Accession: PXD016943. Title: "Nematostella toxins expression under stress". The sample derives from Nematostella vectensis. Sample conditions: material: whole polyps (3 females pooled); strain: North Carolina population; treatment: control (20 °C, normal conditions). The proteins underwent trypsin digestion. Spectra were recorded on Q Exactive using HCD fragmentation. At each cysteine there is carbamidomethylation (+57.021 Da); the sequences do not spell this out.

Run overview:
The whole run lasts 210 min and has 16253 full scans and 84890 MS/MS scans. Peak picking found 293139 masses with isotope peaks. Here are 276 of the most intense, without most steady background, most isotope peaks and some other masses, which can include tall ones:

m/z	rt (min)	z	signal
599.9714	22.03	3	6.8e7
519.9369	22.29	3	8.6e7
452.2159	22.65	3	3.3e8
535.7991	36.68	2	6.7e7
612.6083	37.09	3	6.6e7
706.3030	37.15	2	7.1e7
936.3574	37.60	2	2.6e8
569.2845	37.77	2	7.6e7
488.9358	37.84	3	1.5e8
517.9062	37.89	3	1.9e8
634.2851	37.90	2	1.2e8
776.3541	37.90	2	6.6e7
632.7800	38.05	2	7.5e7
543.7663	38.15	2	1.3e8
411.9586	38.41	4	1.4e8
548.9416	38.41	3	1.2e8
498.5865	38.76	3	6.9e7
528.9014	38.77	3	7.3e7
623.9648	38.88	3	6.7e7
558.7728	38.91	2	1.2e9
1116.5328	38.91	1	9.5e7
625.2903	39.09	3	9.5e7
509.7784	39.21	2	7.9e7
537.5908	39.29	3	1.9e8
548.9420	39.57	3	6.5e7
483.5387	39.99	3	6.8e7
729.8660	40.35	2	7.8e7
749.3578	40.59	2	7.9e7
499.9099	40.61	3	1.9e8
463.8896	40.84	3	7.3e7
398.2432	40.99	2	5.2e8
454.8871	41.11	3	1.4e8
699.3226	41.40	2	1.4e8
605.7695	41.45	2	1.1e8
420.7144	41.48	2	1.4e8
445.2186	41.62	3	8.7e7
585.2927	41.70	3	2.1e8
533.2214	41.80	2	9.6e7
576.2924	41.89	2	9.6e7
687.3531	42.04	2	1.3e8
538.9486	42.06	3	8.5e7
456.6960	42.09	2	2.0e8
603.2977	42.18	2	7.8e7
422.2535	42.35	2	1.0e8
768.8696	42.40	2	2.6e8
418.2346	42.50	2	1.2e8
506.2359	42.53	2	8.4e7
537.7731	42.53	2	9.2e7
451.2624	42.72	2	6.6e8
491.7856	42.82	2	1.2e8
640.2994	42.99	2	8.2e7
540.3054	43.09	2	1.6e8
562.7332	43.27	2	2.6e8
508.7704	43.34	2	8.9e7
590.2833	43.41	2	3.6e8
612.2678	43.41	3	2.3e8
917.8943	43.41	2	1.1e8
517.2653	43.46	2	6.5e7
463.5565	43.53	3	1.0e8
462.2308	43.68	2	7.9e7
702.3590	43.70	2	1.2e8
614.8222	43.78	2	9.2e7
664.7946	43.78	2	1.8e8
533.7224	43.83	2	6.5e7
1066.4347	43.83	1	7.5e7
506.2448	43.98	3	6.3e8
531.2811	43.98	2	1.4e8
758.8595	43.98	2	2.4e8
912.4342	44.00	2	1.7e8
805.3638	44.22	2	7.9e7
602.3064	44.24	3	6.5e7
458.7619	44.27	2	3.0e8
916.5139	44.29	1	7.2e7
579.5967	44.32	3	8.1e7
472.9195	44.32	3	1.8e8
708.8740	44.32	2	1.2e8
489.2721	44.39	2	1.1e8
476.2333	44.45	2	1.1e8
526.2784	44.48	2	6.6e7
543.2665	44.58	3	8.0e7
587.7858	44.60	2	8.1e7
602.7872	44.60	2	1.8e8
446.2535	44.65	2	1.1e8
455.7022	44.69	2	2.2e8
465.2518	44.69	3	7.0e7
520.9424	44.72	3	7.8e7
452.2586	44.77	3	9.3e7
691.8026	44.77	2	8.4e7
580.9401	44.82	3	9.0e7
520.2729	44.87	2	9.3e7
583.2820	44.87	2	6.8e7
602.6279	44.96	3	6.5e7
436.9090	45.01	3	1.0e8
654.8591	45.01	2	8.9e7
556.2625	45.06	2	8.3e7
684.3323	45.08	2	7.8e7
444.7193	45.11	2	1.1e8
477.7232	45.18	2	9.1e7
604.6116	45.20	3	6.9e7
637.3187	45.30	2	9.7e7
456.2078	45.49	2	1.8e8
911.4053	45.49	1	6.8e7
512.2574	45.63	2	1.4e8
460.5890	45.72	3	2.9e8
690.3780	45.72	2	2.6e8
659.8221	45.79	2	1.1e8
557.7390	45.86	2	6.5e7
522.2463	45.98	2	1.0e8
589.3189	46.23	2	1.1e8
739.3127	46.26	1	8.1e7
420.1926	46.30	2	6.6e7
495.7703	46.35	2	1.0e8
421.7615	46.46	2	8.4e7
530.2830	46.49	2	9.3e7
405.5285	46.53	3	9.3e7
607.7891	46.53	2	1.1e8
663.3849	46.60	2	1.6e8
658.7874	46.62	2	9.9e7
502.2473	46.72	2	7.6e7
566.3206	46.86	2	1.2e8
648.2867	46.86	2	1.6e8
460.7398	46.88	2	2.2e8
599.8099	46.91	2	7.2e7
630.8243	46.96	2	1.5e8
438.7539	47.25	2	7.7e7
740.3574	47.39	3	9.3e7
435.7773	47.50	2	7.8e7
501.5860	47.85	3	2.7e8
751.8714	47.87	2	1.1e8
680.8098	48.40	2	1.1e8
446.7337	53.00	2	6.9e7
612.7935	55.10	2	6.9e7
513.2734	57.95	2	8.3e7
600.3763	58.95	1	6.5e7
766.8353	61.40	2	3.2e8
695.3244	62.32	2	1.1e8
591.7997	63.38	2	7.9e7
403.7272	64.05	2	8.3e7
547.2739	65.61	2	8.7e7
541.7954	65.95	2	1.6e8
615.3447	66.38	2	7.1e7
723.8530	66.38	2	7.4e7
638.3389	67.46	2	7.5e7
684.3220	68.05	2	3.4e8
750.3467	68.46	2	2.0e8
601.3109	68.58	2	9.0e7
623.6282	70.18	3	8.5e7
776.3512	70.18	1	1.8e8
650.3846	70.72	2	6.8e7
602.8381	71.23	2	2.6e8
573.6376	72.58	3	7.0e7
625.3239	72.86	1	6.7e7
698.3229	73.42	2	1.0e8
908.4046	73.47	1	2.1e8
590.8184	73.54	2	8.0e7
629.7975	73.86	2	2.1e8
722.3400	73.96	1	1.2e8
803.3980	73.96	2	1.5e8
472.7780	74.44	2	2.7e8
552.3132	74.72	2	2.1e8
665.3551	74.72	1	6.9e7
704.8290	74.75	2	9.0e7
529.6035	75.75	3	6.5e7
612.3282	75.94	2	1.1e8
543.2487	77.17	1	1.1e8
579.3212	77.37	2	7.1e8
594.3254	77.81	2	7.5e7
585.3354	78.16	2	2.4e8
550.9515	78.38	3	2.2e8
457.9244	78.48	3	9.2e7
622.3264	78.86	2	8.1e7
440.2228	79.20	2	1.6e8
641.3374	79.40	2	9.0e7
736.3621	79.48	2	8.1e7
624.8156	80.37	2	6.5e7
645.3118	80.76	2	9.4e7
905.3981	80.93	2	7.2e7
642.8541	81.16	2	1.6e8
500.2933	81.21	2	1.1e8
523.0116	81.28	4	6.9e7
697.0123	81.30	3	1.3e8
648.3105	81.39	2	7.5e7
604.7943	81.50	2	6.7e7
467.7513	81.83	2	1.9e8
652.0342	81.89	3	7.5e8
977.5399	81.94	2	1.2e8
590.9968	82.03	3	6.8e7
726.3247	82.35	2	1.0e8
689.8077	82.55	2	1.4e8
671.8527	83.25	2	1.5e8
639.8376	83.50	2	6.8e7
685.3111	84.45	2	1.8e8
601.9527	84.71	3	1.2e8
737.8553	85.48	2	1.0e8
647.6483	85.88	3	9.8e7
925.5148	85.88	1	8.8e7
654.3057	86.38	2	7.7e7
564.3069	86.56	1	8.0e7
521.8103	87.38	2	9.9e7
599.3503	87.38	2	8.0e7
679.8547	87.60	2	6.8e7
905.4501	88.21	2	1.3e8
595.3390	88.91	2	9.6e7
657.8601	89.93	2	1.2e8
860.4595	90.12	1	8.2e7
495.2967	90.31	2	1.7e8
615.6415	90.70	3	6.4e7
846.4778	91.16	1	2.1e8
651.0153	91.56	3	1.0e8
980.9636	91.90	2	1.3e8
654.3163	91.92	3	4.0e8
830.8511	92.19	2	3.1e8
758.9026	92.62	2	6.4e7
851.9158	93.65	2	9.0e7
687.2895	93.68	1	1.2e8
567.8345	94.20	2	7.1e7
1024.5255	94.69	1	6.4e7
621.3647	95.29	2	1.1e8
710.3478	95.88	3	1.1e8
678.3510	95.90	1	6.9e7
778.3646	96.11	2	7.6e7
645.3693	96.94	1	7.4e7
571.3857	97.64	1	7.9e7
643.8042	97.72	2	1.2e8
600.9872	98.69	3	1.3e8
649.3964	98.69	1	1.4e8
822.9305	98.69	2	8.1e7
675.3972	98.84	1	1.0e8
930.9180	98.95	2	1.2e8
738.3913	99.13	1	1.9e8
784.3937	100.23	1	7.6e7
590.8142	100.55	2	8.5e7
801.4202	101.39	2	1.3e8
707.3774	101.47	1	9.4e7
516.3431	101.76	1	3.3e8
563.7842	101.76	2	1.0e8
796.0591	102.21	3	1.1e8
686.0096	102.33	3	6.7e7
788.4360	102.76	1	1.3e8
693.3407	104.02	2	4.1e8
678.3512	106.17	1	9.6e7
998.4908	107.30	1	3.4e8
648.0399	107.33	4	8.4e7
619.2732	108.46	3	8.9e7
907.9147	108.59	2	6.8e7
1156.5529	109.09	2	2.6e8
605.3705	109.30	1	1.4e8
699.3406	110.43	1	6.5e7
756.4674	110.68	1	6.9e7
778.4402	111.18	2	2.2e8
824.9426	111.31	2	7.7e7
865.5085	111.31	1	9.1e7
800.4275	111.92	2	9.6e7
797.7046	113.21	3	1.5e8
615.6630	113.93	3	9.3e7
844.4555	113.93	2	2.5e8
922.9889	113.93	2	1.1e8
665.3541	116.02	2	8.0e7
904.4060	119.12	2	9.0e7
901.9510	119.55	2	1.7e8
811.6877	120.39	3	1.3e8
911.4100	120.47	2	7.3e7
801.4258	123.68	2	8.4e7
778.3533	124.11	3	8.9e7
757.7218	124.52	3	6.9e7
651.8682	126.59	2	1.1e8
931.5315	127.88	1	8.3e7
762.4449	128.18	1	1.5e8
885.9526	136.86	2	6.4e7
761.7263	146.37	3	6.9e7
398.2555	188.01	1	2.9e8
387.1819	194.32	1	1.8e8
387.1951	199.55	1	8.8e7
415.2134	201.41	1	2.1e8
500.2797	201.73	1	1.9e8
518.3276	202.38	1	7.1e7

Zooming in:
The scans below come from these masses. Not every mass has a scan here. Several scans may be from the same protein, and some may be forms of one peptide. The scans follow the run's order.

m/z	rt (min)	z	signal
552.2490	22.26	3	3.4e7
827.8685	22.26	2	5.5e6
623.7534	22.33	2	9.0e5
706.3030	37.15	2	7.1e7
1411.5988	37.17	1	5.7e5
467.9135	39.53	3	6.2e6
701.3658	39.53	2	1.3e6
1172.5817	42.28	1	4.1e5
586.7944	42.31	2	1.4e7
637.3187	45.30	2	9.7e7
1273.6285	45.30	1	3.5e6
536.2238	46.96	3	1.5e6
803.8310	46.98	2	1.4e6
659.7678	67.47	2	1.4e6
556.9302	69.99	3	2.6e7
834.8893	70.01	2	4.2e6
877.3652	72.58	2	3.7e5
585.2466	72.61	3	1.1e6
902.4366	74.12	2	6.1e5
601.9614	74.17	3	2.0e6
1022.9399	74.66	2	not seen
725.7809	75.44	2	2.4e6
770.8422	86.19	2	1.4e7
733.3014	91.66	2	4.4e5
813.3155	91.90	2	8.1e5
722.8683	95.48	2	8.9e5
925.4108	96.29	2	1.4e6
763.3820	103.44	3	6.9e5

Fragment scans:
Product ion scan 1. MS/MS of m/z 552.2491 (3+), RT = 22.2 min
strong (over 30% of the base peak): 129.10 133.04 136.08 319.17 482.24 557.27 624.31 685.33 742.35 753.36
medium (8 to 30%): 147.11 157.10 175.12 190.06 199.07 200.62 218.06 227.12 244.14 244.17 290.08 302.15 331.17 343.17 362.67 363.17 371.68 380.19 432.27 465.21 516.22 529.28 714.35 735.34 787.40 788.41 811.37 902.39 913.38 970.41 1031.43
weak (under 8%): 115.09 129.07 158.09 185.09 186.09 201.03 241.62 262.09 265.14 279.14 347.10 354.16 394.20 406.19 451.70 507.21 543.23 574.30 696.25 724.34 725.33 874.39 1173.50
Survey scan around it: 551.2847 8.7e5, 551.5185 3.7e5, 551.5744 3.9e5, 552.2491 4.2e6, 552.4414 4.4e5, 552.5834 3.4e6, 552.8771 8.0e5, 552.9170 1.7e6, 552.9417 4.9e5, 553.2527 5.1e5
Rank 1: SRSPEQGCEAAYGSR (confidence 99%)
From: ShKT domain-containing protein (NEMVEDRAFT_v1g240969, A7RVH8)
Peak assignments: 133.04 immonium C(cam), 136.08 immonium Y, 157.10 SP-CO internal, 158.09 y1-NH3, 175.12 y1, 185.09 SP internal, 186.09 QG internal, 190.06 GC-CO internal, 218.06 GC internal, 227.12 b2-NH3, 241.62 y4(2+), 244.14 b2, 262.09 CE-CO internal, 279.14 b5(2+), 290.08 CE internal, 302.15 y3-NH3, 319.17 y3, 331.17 b3, 343.17 b6(2+), 347.10 GCE internal, 362.67 b7-H2O(2+), 363.17 b7-NH3(2+), 371.68 b7(2+), 451.70 b8(2+), 465.21 y4-NH3, 482.24 y4, 507.21 b9-H2O(2+), 516.22 b9(2+), 529.28 a5, 543.23 b10-NH3(2+), 557.27 b5, 624.31 y6, 685.33 b6, 714.35 a7, 724.34 b7-H2O, 725.33 b7-NH3, 735.34 y7-H2O, 742.35 b7, 753.36 y7, 902.39 b8, 913.38 y8, 970.41 y9, 1031.43 b9, 1173.50 b11

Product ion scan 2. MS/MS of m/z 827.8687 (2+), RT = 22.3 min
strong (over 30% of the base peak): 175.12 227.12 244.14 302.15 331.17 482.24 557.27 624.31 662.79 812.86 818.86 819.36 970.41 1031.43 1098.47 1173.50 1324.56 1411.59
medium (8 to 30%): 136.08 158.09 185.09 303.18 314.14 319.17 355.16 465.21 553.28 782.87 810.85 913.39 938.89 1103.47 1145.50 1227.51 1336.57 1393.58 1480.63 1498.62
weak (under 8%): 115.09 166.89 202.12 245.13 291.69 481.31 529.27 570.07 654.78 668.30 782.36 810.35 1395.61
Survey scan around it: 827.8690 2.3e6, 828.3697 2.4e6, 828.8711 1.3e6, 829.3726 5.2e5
Same neutral mass as scan 1, in a different charge state and at about the same time. Shared peaks include that scan's b9, b11, y1, y3, y4, y6, y8 and y9.
Rank 1: SRSPEQGCEAAYGSR (confidence 99%)
From: ShKT domain-containing protein (NEMVEDRAFT_v1g240969, A7RVH8)
Peak assignments: 136.08 immonium Y, 158.09 y1-NH3, 175.12 y1, 185.09 SP internal, 227.12 b2-NH3, 244.14 b2, 245.13 y2-NH3, 302.15 y3-NH3, 303.18 a3, 314.14 b3-NH3, 319.17 y3, 331.17 b3, 355.16 PEQ internal, 465.21 y4-NH3, 482.24 y4, 529.27 a5, 553.28 y5, 557.27 b5, 624.31 y6, 662.79 y12(2+), 668.30 b6-NH3, 818.86 precursor-H2O(2+), 819.36 precursor-NH3(2+), 913.39 y8, 970.41 y9, 1031.43 b9, 1098.47 y10, 1145.50 a11, 1173.50 b11, 1227.51 y11, 1324.56 y12, 1336.57 b12, 1393.58 b13, 1411.59 y13, 1480.63 b14

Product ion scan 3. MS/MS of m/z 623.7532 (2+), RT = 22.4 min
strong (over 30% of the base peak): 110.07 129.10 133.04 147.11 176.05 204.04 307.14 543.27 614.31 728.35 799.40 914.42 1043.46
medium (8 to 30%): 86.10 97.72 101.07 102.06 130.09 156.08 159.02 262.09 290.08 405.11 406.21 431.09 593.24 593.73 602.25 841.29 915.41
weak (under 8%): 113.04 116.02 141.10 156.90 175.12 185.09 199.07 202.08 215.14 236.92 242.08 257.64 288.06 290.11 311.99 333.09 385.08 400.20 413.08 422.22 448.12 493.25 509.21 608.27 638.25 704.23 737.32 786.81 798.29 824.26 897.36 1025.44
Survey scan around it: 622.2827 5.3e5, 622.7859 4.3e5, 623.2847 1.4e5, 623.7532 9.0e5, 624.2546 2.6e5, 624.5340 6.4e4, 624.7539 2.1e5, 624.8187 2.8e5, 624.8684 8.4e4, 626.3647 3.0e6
Rank 1: [+43.0058]-CEDANAHVCK (confidence 90%)
From: ShKT domain-containing protein (NEMVEDRAFT_v1g240969, A7RVH8)
Peak assignments: 102.06 immonium E, 110.07 immonium H, 129.10 y1-H2O, 130.09 y1-NH3, 133.04 immonium C(cam), 147.11 y1, 176.05 a1, 204.04 b1, 307.14 y2, 333.09 b2, 400.20 y7(2+), 406.21 y3, 422.22 NAHV internal, 448.12 b3, 543.27 y4, 614.31 y5, 704.23 b6, 728.35 y6, 824.26 b7-NH3, 841.29 b7, 914.42 y8, 1025.44 y9-H2O, 1043.46 y9

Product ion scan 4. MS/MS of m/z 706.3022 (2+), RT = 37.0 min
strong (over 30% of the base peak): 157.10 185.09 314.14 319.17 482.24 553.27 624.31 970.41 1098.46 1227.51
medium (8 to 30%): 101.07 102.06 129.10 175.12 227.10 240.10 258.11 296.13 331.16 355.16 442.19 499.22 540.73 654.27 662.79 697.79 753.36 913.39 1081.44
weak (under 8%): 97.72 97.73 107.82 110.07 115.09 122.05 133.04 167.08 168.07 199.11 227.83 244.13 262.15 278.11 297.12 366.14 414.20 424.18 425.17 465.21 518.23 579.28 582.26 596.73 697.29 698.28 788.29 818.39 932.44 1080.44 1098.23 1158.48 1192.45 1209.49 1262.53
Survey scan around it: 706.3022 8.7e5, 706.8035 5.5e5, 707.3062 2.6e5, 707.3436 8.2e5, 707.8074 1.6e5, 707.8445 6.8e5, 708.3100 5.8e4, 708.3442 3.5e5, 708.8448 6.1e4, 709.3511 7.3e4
Relative to scan 2, the neutral mass is about 243.13 Da lighter. Shared peaks include scan 2's y4, y5, y6, y8, y9, y10, y11 and y12(2+). Shifted by that mass: that scan's b5 to 314.14 (b3 here), b9 to 788.29 (b7 here).
Rank 1: SPEQGCEAAYGSR (confidence 99%)
From: ShKT domain-containing protein (NEMVEDRAFT_v1g240969, A7RVH8)
Peak assignments: 101.07 immonium Q, 102.06 immonium E, 133.04 immonium C(cam), 157.10 a2, 167.08 b2-H2O, 175.12 y1, 185.09 b2, 199.11 PE-CO internal, 227.10 PE internal, 240.10 EQ-H2O internal, 258.11 EQ internal, 262.15 y2, 296.13 b3-H2O, 314.14 b3, 319.17 y3, 355.16 PEQ internal, 414.20 a4, 424.18 b4-H2O, 425.17 b4-NH3, 442.19 b4, 465.21 y4-NH3, 482.24 y4, 499.22 b5, 540.73 y10-H2O(2+), 553.27 y5, 624.31 y6, 654.27 y12-NH3(2+), 662.79 y12(2+), 697.29 precursor-H2O(2+), 697.79 precursor-NH3(2+), 753.36 y7, 788.29 b7, 913.39 y8, 970.41 y9, 1081.44 y10-NH3, 1098.46 y10, 1227.51 y11

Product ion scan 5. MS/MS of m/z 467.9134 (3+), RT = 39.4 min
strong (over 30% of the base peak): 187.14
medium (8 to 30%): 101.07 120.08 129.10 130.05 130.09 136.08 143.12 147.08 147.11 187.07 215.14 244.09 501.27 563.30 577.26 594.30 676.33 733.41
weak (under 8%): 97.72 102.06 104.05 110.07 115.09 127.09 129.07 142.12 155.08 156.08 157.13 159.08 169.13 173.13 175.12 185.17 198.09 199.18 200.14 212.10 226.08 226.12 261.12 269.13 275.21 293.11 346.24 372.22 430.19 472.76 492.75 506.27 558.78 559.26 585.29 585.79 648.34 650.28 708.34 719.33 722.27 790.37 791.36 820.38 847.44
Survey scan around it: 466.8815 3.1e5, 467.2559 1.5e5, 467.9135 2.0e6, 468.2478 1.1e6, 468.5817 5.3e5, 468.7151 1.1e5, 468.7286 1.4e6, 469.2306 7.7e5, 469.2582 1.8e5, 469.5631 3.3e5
Rank 1: TLADGPNGIGCAKK (confidence 99%)
From: ShKT domain-containing protein (NEMVEDRAFT_v1g240969, A7RVH8)
Peak assignments: 127.09 GP-CO internal, 129.10 y1-H2O, 130.09 y1-NH3, 147.11 y1, 155.08 GP internal, 159.08 AD-CO internal, 187.07 AD internal, 187.14 a2, 200.14 AK internal, 212.10 PN internal, 215.14 b2, 244.09 ADG internal, 269.13 GPN internal, 275.21 y2, 346.24 y3, 472.76 y9(2+), 492.75 y10-NH3(2+), 501.27 y10(2+), 506.27 y4, 558.78 y11(2+), 563.30 y5, 585.29 y12-H2O(2+), 585.79 y12-NH3(2+), 594.30 y12(2+), 708.34 b8-H2O, 733.41 y7, 847.44 y8
Looks chimeric with: KGEDFVNQ, charge 2, m/z 468.73; its peaks: 147.08 y1, 261.12 y2, 430.19 b4, 577.26 b5, 676.33 b6, 790.37 b7

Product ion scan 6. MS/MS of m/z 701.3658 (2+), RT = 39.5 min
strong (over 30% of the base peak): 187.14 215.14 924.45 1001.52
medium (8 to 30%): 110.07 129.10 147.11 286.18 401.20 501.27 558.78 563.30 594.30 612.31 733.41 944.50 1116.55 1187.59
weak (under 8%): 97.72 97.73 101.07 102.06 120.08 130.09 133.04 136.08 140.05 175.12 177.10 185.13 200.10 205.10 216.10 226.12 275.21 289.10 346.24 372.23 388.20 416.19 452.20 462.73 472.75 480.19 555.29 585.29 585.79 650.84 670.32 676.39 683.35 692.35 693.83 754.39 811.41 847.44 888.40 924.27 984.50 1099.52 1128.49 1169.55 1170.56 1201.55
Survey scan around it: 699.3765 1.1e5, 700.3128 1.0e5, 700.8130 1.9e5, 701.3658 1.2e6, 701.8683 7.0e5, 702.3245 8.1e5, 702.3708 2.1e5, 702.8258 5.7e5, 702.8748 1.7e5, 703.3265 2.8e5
The same neutral mass as scan 5, in a different charge state and at about the same time. The peaks in common include that scan's y3, y5, y7, y8, y9(2+), y10(2+), y11(2+) and y12(2+).
Rank 1: TLADGPNGIGCAKK (confidence 99%)
From: ShKT domain-containing protein (NEMVEDRAFT_v1g240969, A7RVH8)
Peak assignments: 129.10 y1-H2O, 130.09 y1-NH3, 133.04 immonium C(cam), 147.11 y1, 185.13 LA internal, 187.14 a2, 215.14 b2, 275.21 y2, 286.18 b3, 289.10 GCA internal, 346.24 y3, 401.20 b4, 472.75 y9(2+), 501.27 y10(2+), 558.78 y11(2+), 563.30 y5, 585.29 y12-H2O(2+), 585.79 y12-NH3(2+), 594.30 y12(2+), 650.84 y13(2+), 676.39 y6, 692.35 precursor-H2O(2+), 733.41 y7, 847.44 y8, 944.50 y9, 984.50 y10-NH3, 1001.52 y10, 1099.52 y11-NH3, 1116.55 y11, 1170.56 y12-NH3, 1187.59 y12

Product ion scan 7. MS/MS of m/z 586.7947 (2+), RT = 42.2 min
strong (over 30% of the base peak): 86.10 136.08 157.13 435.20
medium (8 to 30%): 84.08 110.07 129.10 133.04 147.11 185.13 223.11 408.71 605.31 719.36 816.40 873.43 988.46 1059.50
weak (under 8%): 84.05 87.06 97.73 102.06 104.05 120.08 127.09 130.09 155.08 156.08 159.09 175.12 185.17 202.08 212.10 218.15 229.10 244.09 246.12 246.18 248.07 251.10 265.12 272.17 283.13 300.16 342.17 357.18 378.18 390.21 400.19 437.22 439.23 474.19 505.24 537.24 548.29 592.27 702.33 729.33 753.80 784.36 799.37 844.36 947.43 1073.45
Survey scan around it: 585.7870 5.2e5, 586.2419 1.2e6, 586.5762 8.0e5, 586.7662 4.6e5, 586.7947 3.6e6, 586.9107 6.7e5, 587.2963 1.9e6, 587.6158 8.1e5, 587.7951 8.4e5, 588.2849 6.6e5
Rank 1: LADGPNGIGCAK (confidence 99%)
From: ShKT domain-containing protein (NEMVEDRAFT_v1g240969, A7RVH8)
Peak assignments: 84.08 immonium K-NH3, 86.10 immonium L/I, 87.06 immonium N, 127.09 GP-CO internal, 129.10 y1-H2O, 130.09 y1-NH3, 133.04 immonium C(cam), 147.11 y1, 155.08 GP internal, 157.13 a2, 185.13 b2, 212.10 PN internal, 218.15 y2, 244.09 ADG internal, 300.16 b3, 357.18 b4, 378.18 y3, 400.19 y8-NH3(2+), 408.71 y8(2+), 435.20 y4, 437.22 y9(2+), 439.23 PNGIG internal, 548.29 y5, 605.31 y6, 702.33 y7-NH3, 719.36 y7, 799.37 y8-NH3, 816.40 y8, 873.43 y9, 988.46 y10, 1059.50 y11

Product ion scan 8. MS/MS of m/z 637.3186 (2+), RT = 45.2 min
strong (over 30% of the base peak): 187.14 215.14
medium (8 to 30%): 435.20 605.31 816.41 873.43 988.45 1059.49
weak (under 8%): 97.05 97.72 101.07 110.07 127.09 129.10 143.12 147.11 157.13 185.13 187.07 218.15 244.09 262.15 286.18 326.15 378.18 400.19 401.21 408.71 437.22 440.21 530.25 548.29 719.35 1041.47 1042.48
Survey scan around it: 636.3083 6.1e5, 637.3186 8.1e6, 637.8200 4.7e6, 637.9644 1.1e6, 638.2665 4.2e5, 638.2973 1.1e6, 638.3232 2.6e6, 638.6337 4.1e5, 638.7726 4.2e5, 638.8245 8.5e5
Relative to scan 7, this peptide measures about 101.05 Da heavier. Recurring here: that scan's y6, y7, y8, y8(2+), y9, y9(2+), y10 and y11. Shifted by that mass: that scan's b2 to 286.18 (b3 here), b3 to 401.21 (b4 here).
Rank 1: TLADGPNGIGCAK (confidence 99%)
From: ShKT domain-containing protein (NEMVEDRAFT_v1g240969, A7RVH8)
Peak assignments: 129.10 y1-H2O, 147.11 y1, 157.13 LA-CO internal, 185.13 LA internal, 187.07 AD internal, 187.14 a2, 215.14 b2, 218.15 y2, 244.09 ADG internal, 286.18 b3, 326.15 GPNG internal, 378.18 y3, 400.19 y8-NH3(2+), 401.21 b4, 408.71 y8(2+), 435.20 y4, 437.22 y9(2+), 440.21 b5-H2O, 530.25 y11(2+), 548.29 y5, 605.31 y6, 719.35 y7, 816.41 y8, 873.43 y9, 988.45 y10, 1041.47 y11-H2O, 1059.49 y11

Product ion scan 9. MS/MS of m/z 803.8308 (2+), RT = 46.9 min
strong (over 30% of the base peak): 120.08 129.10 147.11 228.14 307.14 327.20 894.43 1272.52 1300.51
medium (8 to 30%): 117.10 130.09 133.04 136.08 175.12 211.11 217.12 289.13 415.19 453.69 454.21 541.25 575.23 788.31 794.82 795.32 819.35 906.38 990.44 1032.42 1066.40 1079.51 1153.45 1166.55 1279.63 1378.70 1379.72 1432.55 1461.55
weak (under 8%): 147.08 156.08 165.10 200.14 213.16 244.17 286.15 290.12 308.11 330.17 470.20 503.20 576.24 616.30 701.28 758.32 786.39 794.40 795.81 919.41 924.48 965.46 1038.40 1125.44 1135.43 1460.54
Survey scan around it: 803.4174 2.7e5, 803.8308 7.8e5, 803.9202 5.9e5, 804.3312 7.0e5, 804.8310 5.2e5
Rank 1: REECPFSCSFCK (confidence 99%)
From: ShKT domain-containing protein (NEMVEDRAFT_v1g240969, A7RVH8)
Peak assignments: 120.08 immonium F, 129.10 y1-H2O, 130.09 y1-NH3, 133.04 immonium C(cam), 147.11 y1, 286.15 b2, 289.13 y2-H2O, 290.12 y2-NH3, 307.14 y2, 308.11 FC internal, 415.19 b3, 453.69 b7(2+), 454.21 y3, 541.25 y4, 575.23 b4, 701.28 y5, 788.31 y6, 794.82 precursor-H2O(2+), 795.32 precursor-NH3(2+), 819.35 b6, 906.38 b7, 1032.42 y8, 1066.40 b8, 1125.44 a9, 1135.43 b9-H2O, 1153.45 b9, 1272.52 a10, 1300.51 b10, 1432.55 y11-H2O, 1460.54 b11, 1461.55 b11 iso1

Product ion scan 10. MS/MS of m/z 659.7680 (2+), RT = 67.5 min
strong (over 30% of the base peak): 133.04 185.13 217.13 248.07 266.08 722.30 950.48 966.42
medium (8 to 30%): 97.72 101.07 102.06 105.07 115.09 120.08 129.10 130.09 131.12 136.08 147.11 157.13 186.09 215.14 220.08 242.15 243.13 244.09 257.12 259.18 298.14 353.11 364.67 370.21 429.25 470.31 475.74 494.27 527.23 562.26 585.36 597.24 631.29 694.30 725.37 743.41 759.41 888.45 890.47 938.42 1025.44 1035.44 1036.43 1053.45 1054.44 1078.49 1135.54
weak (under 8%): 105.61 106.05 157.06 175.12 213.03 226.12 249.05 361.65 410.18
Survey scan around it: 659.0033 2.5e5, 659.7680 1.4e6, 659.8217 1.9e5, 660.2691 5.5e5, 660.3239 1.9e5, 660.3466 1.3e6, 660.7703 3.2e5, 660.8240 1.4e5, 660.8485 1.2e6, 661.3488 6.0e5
Rank 1: FREECPFSCS (confidence 99%)
From: ShKT domain-containing protein (NEMVEDRAFT_v1g240969, A7RVH8)
Peak assignments: 102.06 immonium E, 106.05 y1, 120.08 immonium F, 133.04 immonium C(cam), 248.07 y2-H2O, 266.08 y2, 353.11 y3, 361.65 b5(2+), 410.18 b6(2+), 527.23 b8(2+), 562.26 b4, 597.24 y5, 694.30 a5, 722.30 b5, 938.42 a7, 966.42 b7, 1035.44 b8-H2O, 1036.43 b8-NH3, 1053.45 b8

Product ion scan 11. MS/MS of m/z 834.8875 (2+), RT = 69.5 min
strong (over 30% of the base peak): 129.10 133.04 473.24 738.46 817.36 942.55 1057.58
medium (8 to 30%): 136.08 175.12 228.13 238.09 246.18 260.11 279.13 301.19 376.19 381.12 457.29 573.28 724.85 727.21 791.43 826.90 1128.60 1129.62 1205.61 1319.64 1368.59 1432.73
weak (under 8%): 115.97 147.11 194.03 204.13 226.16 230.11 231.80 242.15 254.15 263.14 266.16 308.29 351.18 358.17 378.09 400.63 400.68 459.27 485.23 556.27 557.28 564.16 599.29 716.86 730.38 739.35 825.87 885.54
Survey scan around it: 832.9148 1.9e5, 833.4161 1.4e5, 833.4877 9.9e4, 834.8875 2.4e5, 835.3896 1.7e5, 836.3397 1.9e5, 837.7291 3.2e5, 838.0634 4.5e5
Rank 1: YGCCADGFPALRPGK (confidence 99%)
From: ShKT domain-containing protein (NEMVEDRAFT_v1g240969, A7RVH8)
Peak assignments: 129.10 y1-H2O, 133.04 immonium C(cam), 136.08 immonium Y, 147.11 y1, 204.13 y2, 301.19 y3, 378.09 GCC internal, 381.12 b3, 457.29 y4, 724.85 y13(2+), 727.21 b6, 738.46 y7, 825.87 precursor-H2O(2+), 885.54 y8, 942.55 y9, 1057.58 y10, 1128.60 y11, 1368.59 b12

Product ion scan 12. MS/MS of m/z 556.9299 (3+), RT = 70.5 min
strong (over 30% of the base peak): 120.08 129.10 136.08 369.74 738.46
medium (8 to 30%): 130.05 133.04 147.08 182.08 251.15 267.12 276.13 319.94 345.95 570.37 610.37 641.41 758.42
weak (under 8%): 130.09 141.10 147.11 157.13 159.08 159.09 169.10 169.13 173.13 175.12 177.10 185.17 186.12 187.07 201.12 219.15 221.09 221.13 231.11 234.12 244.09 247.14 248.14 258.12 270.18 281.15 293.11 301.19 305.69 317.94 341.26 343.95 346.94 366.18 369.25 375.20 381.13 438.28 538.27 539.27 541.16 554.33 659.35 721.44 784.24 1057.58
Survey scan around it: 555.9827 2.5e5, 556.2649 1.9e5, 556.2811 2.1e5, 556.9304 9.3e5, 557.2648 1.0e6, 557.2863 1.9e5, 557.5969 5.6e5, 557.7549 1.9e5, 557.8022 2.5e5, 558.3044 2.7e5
Same neutral mass as scan 11, in a different charge state. Shared peaks include that scan's b3, y1, y3, y7 and y10.
Rank 1: YGCCADGFPALRPGK (confidence 99%)
From: ShKT domain-containing protein (NEMVEDRAFT_v1g240969, A7RVH8)
Peak assignments: 120.08 immonium F, 129.10 y1-H2O, 130.09 y1-NH3, 133.04 immonium C(cam), 136.08 immonium Y, 141.10 PA-CO internal, 147.11 y1, 159.08 AD-CO internal, 169.10 PA internal, 186.12 y2-H2O, 187.07 AD internal, 221.09 b2, 244.09 ADG internal, 301.19 y3, 369.74 y7(2+), 381.13 b3, 438.28 PALR internal, 541.16 b4, 570.37 y5, 641.41 y6, 721.44 y7-NH3, 738.46 y7, 784.24 b7, 1057.58 y10

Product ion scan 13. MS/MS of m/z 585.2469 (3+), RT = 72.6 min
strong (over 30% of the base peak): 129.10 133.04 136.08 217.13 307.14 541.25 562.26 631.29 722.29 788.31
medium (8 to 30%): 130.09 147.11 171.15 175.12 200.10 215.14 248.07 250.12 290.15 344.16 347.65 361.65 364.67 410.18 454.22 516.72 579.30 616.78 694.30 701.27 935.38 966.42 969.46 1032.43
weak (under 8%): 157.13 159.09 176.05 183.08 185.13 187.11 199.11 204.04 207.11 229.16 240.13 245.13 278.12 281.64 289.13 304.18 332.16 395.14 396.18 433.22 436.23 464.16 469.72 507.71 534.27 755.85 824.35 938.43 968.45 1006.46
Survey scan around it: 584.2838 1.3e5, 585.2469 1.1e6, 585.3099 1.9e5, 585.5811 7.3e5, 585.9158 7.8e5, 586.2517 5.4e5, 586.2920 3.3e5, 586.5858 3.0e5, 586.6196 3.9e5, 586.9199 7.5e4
Against scan 9, this peptide measures about 147.07 Da heavier. The peaks in common include scan 9's y1, y2, y3, y4, y5, y6 and y8. Shifted by that mass: that scan's b2 to 433.22 (b3 here), b3 to 562.26 (b4 here), b4 to 722.29 (b5 here), b6 to 966.42 (b7 here).
Rank 1: FREECPFSCSFCK (confidence 99%)
From: ShKT domain-containing protein (NEMVEDRAFT_v1g240969, A7RVH8)
Peak assignments: 129.10 y1-H2O, 130.09 y1-NH3, 133.04 immonium C(cam), 147.11 y1, 217.13 PF-CO internal, 245.13 PF internal, 248.07 SC internal, 281.64 b4(2+), 289.13 y2-H2O, 304.18 b2, 307.14 y2, 332.16 PFS internal, 361.65 b5(2+), 395.14 FSC internal, 410.18 b6(2+), 433.22 b3, 454.22 y3, 507.71 y8-H2O(2+), 516.72 y8(2+), 534.27 a4, 541.25 y4, 562.26 b4, 694.30 a5, 701.27 y5, 722.29 b5, 788.31 y6, 935.38 y7, 966.42 b7, 1032.43 y8

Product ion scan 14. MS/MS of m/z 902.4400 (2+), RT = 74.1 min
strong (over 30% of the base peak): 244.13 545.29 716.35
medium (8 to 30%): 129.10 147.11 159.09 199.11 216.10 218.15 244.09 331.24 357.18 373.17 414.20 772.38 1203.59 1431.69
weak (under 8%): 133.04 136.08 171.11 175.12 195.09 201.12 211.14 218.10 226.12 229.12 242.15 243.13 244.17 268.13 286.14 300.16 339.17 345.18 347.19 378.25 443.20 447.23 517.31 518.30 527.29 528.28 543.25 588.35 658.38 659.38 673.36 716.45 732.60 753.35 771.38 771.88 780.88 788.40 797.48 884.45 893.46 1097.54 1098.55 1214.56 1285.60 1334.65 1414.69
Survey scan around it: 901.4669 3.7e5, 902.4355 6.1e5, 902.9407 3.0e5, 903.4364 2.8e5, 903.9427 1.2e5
Rank 1: SGVEPMNEEDKAWLAK (confidence 99%)
From: ShKT domain-containing protein (NEMVEDRAFT_v1g240969, A7RVH8)
Peak assignments: 129.10 y1-H2O, 147.11 y1, 159.09 immonium W, 201.12 y2-NH3, 218.15 y2, 226.12 b3-H2O, 244.13 b3, 268.13 GVE-H2O internal, 286.14 GVE internal, 331.24 y3, 345.18 a4, 373.17 b4, 517.31 y4, 588.35 y5, 716.35 y12(2+), 716.45 y6, 771.88 y13-H2O(2+), 780.88 y13(2+), 1203.59 y10, 1334.65 y11, 1414.69 y12-NH3, 1431.69 y12

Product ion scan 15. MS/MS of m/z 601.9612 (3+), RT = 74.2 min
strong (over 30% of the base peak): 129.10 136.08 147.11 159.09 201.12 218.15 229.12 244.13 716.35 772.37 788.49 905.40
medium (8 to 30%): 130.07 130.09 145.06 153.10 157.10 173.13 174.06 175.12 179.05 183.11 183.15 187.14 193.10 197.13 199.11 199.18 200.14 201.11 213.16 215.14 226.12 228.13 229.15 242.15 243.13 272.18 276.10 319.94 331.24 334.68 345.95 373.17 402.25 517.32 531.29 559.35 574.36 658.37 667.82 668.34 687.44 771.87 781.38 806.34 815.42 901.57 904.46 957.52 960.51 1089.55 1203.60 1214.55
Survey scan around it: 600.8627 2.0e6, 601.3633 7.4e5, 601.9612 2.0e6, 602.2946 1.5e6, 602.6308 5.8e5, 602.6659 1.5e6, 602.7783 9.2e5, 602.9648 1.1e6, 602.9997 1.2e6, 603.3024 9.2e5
Same neutral mass as scan 14, at another charge and at about the same time. The peaks in common include scan 14's b3, b4, y1, y2, y3, y4, y10 and y12(2+).
Rank 1: SGVEPMNEEDKAWLAK (confidence 99%)
From: ShKT domain-containing protein (NEMVEDRAFT_v1g240969, A7RVH8)
Peak assignments: 129.10 y1-H2O, 130.09 y1-NH3, 145.06 b2, 147.11 y1, 159.09 immonium W, 200.14 y2-H2O, 201.12 y2-NH3, 218.15 y2, 226.12 b3-H2O, 244.13 b3, 331.24 y3, 373.17 b4, 517.32 y4, 667.82 y11(2+), 716.35 y12(2+), 771.87 y13-H2O(2+), 772.37 y13-NH3(2+), 960.51 y8, 1089.55 y9, 1203.60 y10

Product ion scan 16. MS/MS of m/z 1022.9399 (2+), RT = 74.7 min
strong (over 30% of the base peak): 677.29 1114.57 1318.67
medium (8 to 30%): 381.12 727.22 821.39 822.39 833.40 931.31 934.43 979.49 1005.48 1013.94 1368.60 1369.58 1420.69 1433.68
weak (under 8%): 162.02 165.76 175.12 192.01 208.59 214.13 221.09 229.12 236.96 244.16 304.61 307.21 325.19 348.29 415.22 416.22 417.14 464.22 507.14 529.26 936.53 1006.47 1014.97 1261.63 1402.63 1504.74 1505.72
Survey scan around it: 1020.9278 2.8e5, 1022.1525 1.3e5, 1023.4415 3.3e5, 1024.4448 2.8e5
Against scan 12, the neutral mass is about 376.10 Da heavier. The peaks in common include scan 12's b2 and b3. Moved by the same mass: scan 12's y3 to 677.29 (y6 here), y7 to 1114.57 (y10 here), y10 to 1433.68 (y13 here).
Rank 1: YGCCADGFPALRPGKTDC (confidence 99%)
From: ShKT domain-containing protein (NEMVEDRAFT_v1g240969, A7RVH8)
Peak assignments: 221.09 b2, 381.12 b3, 677.29 y6, 727.22 b6, 833.40 y7, 931.31 b8, 1013.94 precursor-H2O(2+), 1114.57 y10, 1261.63 y11, 1318.67 y12, 1368.60 b12, 1433.68 y13, 1504.74 y14

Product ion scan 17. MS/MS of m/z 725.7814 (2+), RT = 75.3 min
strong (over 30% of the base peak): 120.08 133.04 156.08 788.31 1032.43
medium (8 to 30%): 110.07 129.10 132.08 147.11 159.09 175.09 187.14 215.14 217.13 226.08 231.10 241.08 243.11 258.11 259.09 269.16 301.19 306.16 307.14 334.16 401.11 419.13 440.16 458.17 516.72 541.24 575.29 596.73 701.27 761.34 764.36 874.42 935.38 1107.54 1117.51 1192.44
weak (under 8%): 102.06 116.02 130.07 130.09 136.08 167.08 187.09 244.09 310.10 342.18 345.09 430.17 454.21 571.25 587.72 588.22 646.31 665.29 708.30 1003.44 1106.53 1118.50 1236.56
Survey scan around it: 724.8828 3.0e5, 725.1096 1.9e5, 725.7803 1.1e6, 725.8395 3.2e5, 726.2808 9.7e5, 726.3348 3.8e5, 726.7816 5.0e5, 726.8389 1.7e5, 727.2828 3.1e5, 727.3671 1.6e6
Relative to scan 9, this peptide measures about 156.10 Da lighter. Shared peaks include scan 9's y1, y2, y3, y4, y5, y6 and y8. Moved by the same mass: that scan's b3 to 259.09 (b2 here), b4 to 419.13 (b3 here).
Rank 1: EECPFSCSFCK (confidence 99%)
From: ShKT domain-containing protein (NEMVEDRAFT_v1g240969, A7RVH8)
Peak assignments: 102.06 a1, 120.08 immonium F, 129.10 y1-H2O, 130.09 y1-NH3, 133.04 immonium C(cam), 147.11 y1, 231.10 a2, 241.08 b2-H2O, 259.09 b2, 307.14 y2, 401.11 b3-H2O, 419.13 b3, 454.21 y3, 516.72 y8(2+), 541.24 y4, 587.72 y9-H2O(2+), 588.22 y9-NH3(2+), 596.73 y9(2+), 701.27 y5, 788.31 y6, 935.38 y7, 1032.43 y8

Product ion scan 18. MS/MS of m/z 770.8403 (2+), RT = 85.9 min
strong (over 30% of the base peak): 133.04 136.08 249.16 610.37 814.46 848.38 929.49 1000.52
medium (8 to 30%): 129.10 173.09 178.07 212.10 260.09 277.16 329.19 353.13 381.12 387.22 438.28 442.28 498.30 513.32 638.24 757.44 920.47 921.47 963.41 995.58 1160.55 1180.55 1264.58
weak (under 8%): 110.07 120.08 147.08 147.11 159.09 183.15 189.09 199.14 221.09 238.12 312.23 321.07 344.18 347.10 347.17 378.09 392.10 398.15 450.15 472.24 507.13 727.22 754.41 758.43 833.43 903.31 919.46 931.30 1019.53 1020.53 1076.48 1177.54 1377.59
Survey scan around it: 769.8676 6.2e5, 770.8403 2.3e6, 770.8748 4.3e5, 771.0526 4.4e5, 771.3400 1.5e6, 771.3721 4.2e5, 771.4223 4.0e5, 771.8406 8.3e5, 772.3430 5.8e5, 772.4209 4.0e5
Relative to scan 11, this peptide measures about 128.09 Da lighter. Recurring here: scan 11's b3 and b6. Shifted by that mass: that scan's y3 to 173.09 (y2 here), y4 to 329.19 (y3 here), y7 to 610.37 (y6 here), y8 to 757.44 (y7 here), y9 to 814.46 (y8 here).
Rank 1: YGCCADGFPALRPG (confidence 99%)
From: ShKT domain-containing protein (NEMVEDRAFT_v1g240969, A7RVH8)
Peak assignments: 120.08 immonium F, 133.04 immonium C(cam), 136.08 immonium Y, 173.09 y2, 221.09 b2, 321.07 CC internal, 329.19 y3, 347.10 CAD internal, 353.13 a3, 378.09 GCC internal, 381.12 b3, 392.10 CCA internal, 438.28 PALR internal, 442.28 y4, 507.13 CCAD internal, 513.32 y5, 610.37 y6, 727.22 b6, 757.44 y7, 814.46 y8, 929.49 y9, 931.30 b8, 1000.52 y10, 1160.55 y11, 1377.59 y13

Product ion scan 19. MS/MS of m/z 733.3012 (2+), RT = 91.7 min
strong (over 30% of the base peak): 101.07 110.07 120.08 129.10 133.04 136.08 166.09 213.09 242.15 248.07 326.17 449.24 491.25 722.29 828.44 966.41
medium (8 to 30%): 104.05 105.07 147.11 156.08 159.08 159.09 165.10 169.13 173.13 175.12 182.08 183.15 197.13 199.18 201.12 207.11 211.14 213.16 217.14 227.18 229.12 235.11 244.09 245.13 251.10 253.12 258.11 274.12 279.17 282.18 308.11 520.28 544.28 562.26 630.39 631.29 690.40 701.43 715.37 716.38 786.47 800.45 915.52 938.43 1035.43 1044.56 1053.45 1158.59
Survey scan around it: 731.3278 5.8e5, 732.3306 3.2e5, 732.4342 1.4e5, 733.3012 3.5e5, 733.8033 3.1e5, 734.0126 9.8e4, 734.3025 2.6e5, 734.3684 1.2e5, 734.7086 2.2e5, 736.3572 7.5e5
Relative to scan 10, this peptide measures about 147.07 Da heavier. Recurring here: that scan's b4, b5, b7 and b8. Shifted by that mass: scan 10's y1 to 253.12 (y2 here).
Rank 1: FREECPFSCSF (confidence 99%)
From: ShKT domain-containing protein (NEMVEDRAFT_v1g240969, A7RVH8)
Peak assignments: 120.08 immonium F, 133.04 immonium C(cam), 166.09 y1, 235.11 y2-H2O, 253.12 y2, 562.26 b4, 722.29 b5, 938.43 a7, 966.41 b7, 1035.43 b8-H2O, 1053.45 b8

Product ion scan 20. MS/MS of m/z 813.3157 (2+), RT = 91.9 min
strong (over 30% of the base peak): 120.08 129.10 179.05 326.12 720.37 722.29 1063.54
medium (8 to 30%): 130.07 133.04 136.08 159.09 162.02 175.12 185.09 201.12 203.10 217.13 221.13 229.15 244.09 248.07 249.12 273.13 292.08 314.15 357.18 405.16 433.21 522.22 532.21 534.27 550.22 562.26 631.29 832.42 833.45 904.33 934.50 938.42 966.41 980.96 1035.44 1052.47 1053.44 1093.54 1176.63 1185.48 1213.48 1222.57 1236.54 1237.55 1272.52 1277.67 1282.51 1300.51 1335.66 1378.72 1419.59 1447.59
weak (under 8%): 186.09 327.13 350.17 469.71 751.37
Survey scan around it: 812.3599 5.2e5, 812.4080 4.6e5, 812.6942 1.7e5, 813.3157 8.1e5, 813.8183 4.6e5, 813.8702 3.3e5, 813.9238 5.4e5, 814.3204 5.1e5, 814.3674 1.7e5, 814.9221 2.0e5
Relative to scan 13, the neutral mass is about 128.10 Da lighter. Recurring here: scan 13's b4, b5 and b7. Shifted by that mass: scan 13's y3 to 326.12 (y2 here), y8 to 904.33 (y7 here).
Rank 1: FREECPFSCSFC (confidence 99%)
From: ShKT domain-containing protein (NEMVEDRAFT_v1g240969, A7RVH8)
Peak assignments: 120.08 immonium F, 133.04 immonium C(cam), 179.05 y1, 326.12 y2, 534.27 a4, 562.26 b4, 722.29 b5, 904.33 y7, 938.42 a7, 966.41 b7, 1035.44 b8-H2O, 1053.44 b8, 1185.48 a9, 1213.48 b9, 1272.52 a10, 1282.51 b10-H2O, 1300.51 b10, 1447.59 b11

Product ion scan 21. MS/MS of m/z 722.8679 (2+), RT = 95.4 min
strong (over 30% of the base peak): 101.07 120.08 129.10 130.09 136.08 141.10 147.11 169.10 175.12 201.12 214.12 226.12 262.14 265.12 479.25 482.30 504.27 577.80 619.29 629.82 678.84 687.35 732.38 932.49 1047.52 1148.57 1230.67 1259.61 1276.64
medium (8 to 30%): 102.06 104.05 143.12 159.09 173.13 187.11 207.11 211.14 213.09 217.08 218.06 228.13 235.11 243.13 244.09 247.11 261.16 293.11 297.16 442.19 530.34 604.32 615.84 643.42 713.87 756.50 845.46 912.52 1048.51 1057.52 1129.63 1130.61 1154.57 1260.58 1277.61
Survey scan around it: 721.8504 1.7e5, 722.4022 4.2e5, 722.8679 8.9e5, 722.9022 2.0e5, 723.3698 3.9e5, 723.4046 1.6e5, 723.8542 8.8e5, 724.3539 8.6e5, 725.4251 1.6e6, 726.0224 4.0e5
Rank 1: APQTDSLIDELDK (confidence 99%)
From: ShKT domain-containing protein (NEMVEDRAFT_v1g240969, A7RVH8)
Peak assignments: 101.07 immonium Q, 102.06 immonium E, 129.10 y1-H2O, 130.09 y1-NH3, 141.10 a2, 147.11 y1, 169.10 b2, 262.14 y2, 297.16 b3, 442.19 PQTD internal, 504.27 y4, 619.29 y5, 678.84 y12-NH3(2+), 687.35 y12(2+), 732.38 y6, 845.46 y7, 932.49 y8, 1047.52 y9, 1148.57 y10, 1259.61 y11-NH3, 1276.64 y11

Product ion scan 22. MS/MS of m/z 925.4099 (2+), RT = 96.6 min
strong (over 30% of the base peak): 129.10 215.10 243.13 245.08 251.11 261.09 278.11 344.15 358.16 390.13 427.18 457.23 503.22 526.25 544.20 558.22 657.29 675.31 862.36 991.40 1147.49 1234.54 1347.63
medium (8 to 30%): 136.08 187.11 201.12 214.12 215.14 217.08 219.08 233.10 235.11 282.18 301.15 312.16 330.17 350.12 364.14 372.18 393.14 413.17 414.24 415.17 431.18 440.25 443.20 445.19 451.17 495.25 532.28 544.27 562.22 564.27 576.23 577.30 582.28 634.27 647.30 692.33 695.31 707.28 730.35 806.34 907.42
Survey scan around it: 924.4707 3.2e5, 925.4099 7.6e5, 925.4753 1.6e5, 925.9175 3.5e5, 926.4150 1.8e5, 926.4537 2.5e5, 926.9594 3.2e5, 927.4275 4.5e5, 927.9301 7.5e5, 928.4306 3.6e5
Rank 1: MEELLSGVEPMNEEDK (confidence 90%)
From: ShKT domain-containing protein (NEMVEDRAFT_v1g240969, A7RVH8)
Peak assignments: 129.10 y1-H2O, 233.10 a2, 261.09 b2, 372.18 EEL internal, 390.13 b3, 503.22 b4, 634.27 y5, 862.36 y7, 991.40 y8, 1147.49 y10, 1234.54 y11

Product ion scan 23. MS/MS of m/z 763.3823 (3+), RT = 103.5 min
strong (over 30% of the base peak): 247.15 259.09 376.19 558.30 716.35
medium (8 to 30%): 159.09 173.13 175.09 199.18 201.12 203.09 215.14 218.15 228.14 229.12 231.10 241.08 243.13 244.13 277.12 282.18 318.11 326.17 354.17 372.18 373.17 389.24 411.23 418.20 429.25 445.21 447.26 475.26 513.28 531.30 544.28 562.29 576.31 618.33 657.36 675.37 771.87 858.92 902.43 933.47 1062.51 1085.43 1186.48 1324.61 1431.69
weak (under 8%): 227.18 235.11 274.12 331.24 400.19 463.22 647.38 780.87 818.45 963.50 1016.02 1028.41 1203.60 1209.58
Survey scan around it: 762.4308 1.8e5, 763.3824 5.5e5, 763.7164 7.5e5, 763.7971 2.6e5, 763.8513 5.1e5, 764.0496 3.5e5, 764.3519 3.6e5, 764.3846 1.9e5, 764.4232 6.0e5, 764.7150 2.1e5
Against scan 14, this peptide measures about 484.26 Da heavier. Shared peaks include scan 14's y2, y3, y10, y12, y12(2+) and y13(2+).
Rank 1: EELLSGVEPMNEEDKAWLAK (confidence 90%)
From: ShKT domain-containing protein (NEMVEDRAFT_v1g240969, A7RVH8)
Peak assignments: 159.09 immonium W, 201.12 y2-NH3, 218.15 y2, 231.10 a2, 241.08 b2-H2O, 244.13 SGV internal, 259.09 b2, 326.17 VEP internal, 331.24 y3, 354.17 b3-H2O, 372.18 b3, 373.17 EDK internal, 716.35 y12(2+), 771.87 y13-H2O(2+), 780.87 y13(2+), 858.92 y15(2+), 902.43 y16(2+), 1062.51 b19-H2O(2+), 1203.60 y10, 1431.69 y12

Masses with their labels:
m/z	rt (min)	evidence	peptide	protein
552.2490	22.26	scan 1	SRSPEQGCEAAYGSR	ShKT domain-containing protein (A7RVH8)
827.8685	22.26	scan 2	SRSPEQGCEAAYGSR	ShKT domain-containing protein (A7RVH8)
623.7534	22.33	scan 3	[+43.0058]-CEDANAHVCK	ShKT domain-containing protein (A7RVH8)
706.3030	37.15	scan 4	SPEQGCEAAYGSR	ShKT domain-containing protein (A7RVH8)
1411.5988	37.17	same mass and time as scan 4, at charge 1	SPEQGCEAAYGSR	ShKT domain-containing protein (A7RVH8)
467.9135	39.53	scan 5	TLADGPNGIGCAKK	ShKT domain-containing protein (A7RVH8)
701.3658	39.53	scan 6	TLADGPNGIGCAKK	ShKT domain-containing protein (A7RVH8)
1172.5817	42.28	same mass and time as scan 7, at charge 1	LADGPNGIGCAK	ShKT domain-containing protein (A7RVH8)
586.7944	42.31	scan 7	LADGPNGIGCAK	ShKT domain-containing protein (A7RVH8)
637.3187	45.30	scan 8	TLADGPNGIGCAK	ShKT domain-containing protein (A7RVH8)
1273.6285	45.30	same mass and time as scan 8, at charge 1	TLADGPNGIGCAK	ShKT domain-containing protein (A7RVH8)
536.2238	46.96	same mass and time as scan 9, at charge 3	REECPFSCSFCK	ShKT domain-containing protein (A7RVH8)
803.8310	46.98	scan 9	REECPFSCSFCK	ShKT domain-containing protein (A7RVH8)
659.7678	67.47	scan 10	FREECPFSCS	ShKT domain-containing protein (A7RVH8)
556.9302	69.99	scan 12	YGCCADGFPALRPGK	ShKT domain-containing protein (A7RVH8)
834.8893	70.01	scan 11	YGCCADGFPALRPGK	ShKT domain-containing protein (A7RVH8)
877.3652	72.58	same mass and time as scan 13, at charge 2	FREECPFSCSFCK	ShKT domain-containing protein (A7RVH8)
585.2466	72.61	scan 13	FREECPFSCSFCK	ShKT domain-containing protein (A7RVH8)
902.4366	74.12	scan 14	SGVEPMNEEDKAWLAK	ShKT domain-containing protein (A7RVH8)
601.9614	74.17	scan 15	SGVEPMNEEDKAWLAK	ShKT domain-containing protein (A7RVH8)
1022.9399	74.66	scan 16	YGCCADGFPALRPGKTDC	ShKT domain-containing protein (A7RVH8)
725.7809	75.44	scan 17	EECPFSCSFCK	ShKT domain-containing protein (A7RVH8)
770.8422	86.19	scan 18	YGCCADGFPALRPG	ShKT domain-containing protein (A7RVH8)
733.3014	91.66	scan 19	FREECPFSCSF	ShKT domain-containing protein (A7RVH8)
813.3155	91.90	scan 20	FREECPFSCSFC	ShKT domain-containing protein (A7RVH8)
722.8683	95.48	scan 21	APQTDSLIDELDK	ShKT domain-containing protein (A7RVH8)
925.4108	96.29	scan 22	MEELLSGVEPMNEEDK	ShKT domain-containing protein (A7RVH8)
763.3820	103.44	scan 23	EELLSGVEPMNEEDKAWLAK	ShKT domain-containing protein (A7RVH8)

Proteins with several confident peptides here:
- Scans 1, 2, 3, 4, 5, 6, 7, 8, 9, 10, 11, 12, 13, 14, 15, 16, 17, 18, 19, 20, 21, 22 and 23: 19 peptides of ShKT domain-containing protein (NEMVEDRAFT_v1g240969, A7RVH8). These scans cover residues 17-29, 41-61, 84-97, 122-149, 152-169 and 171-180 of its 211 residues.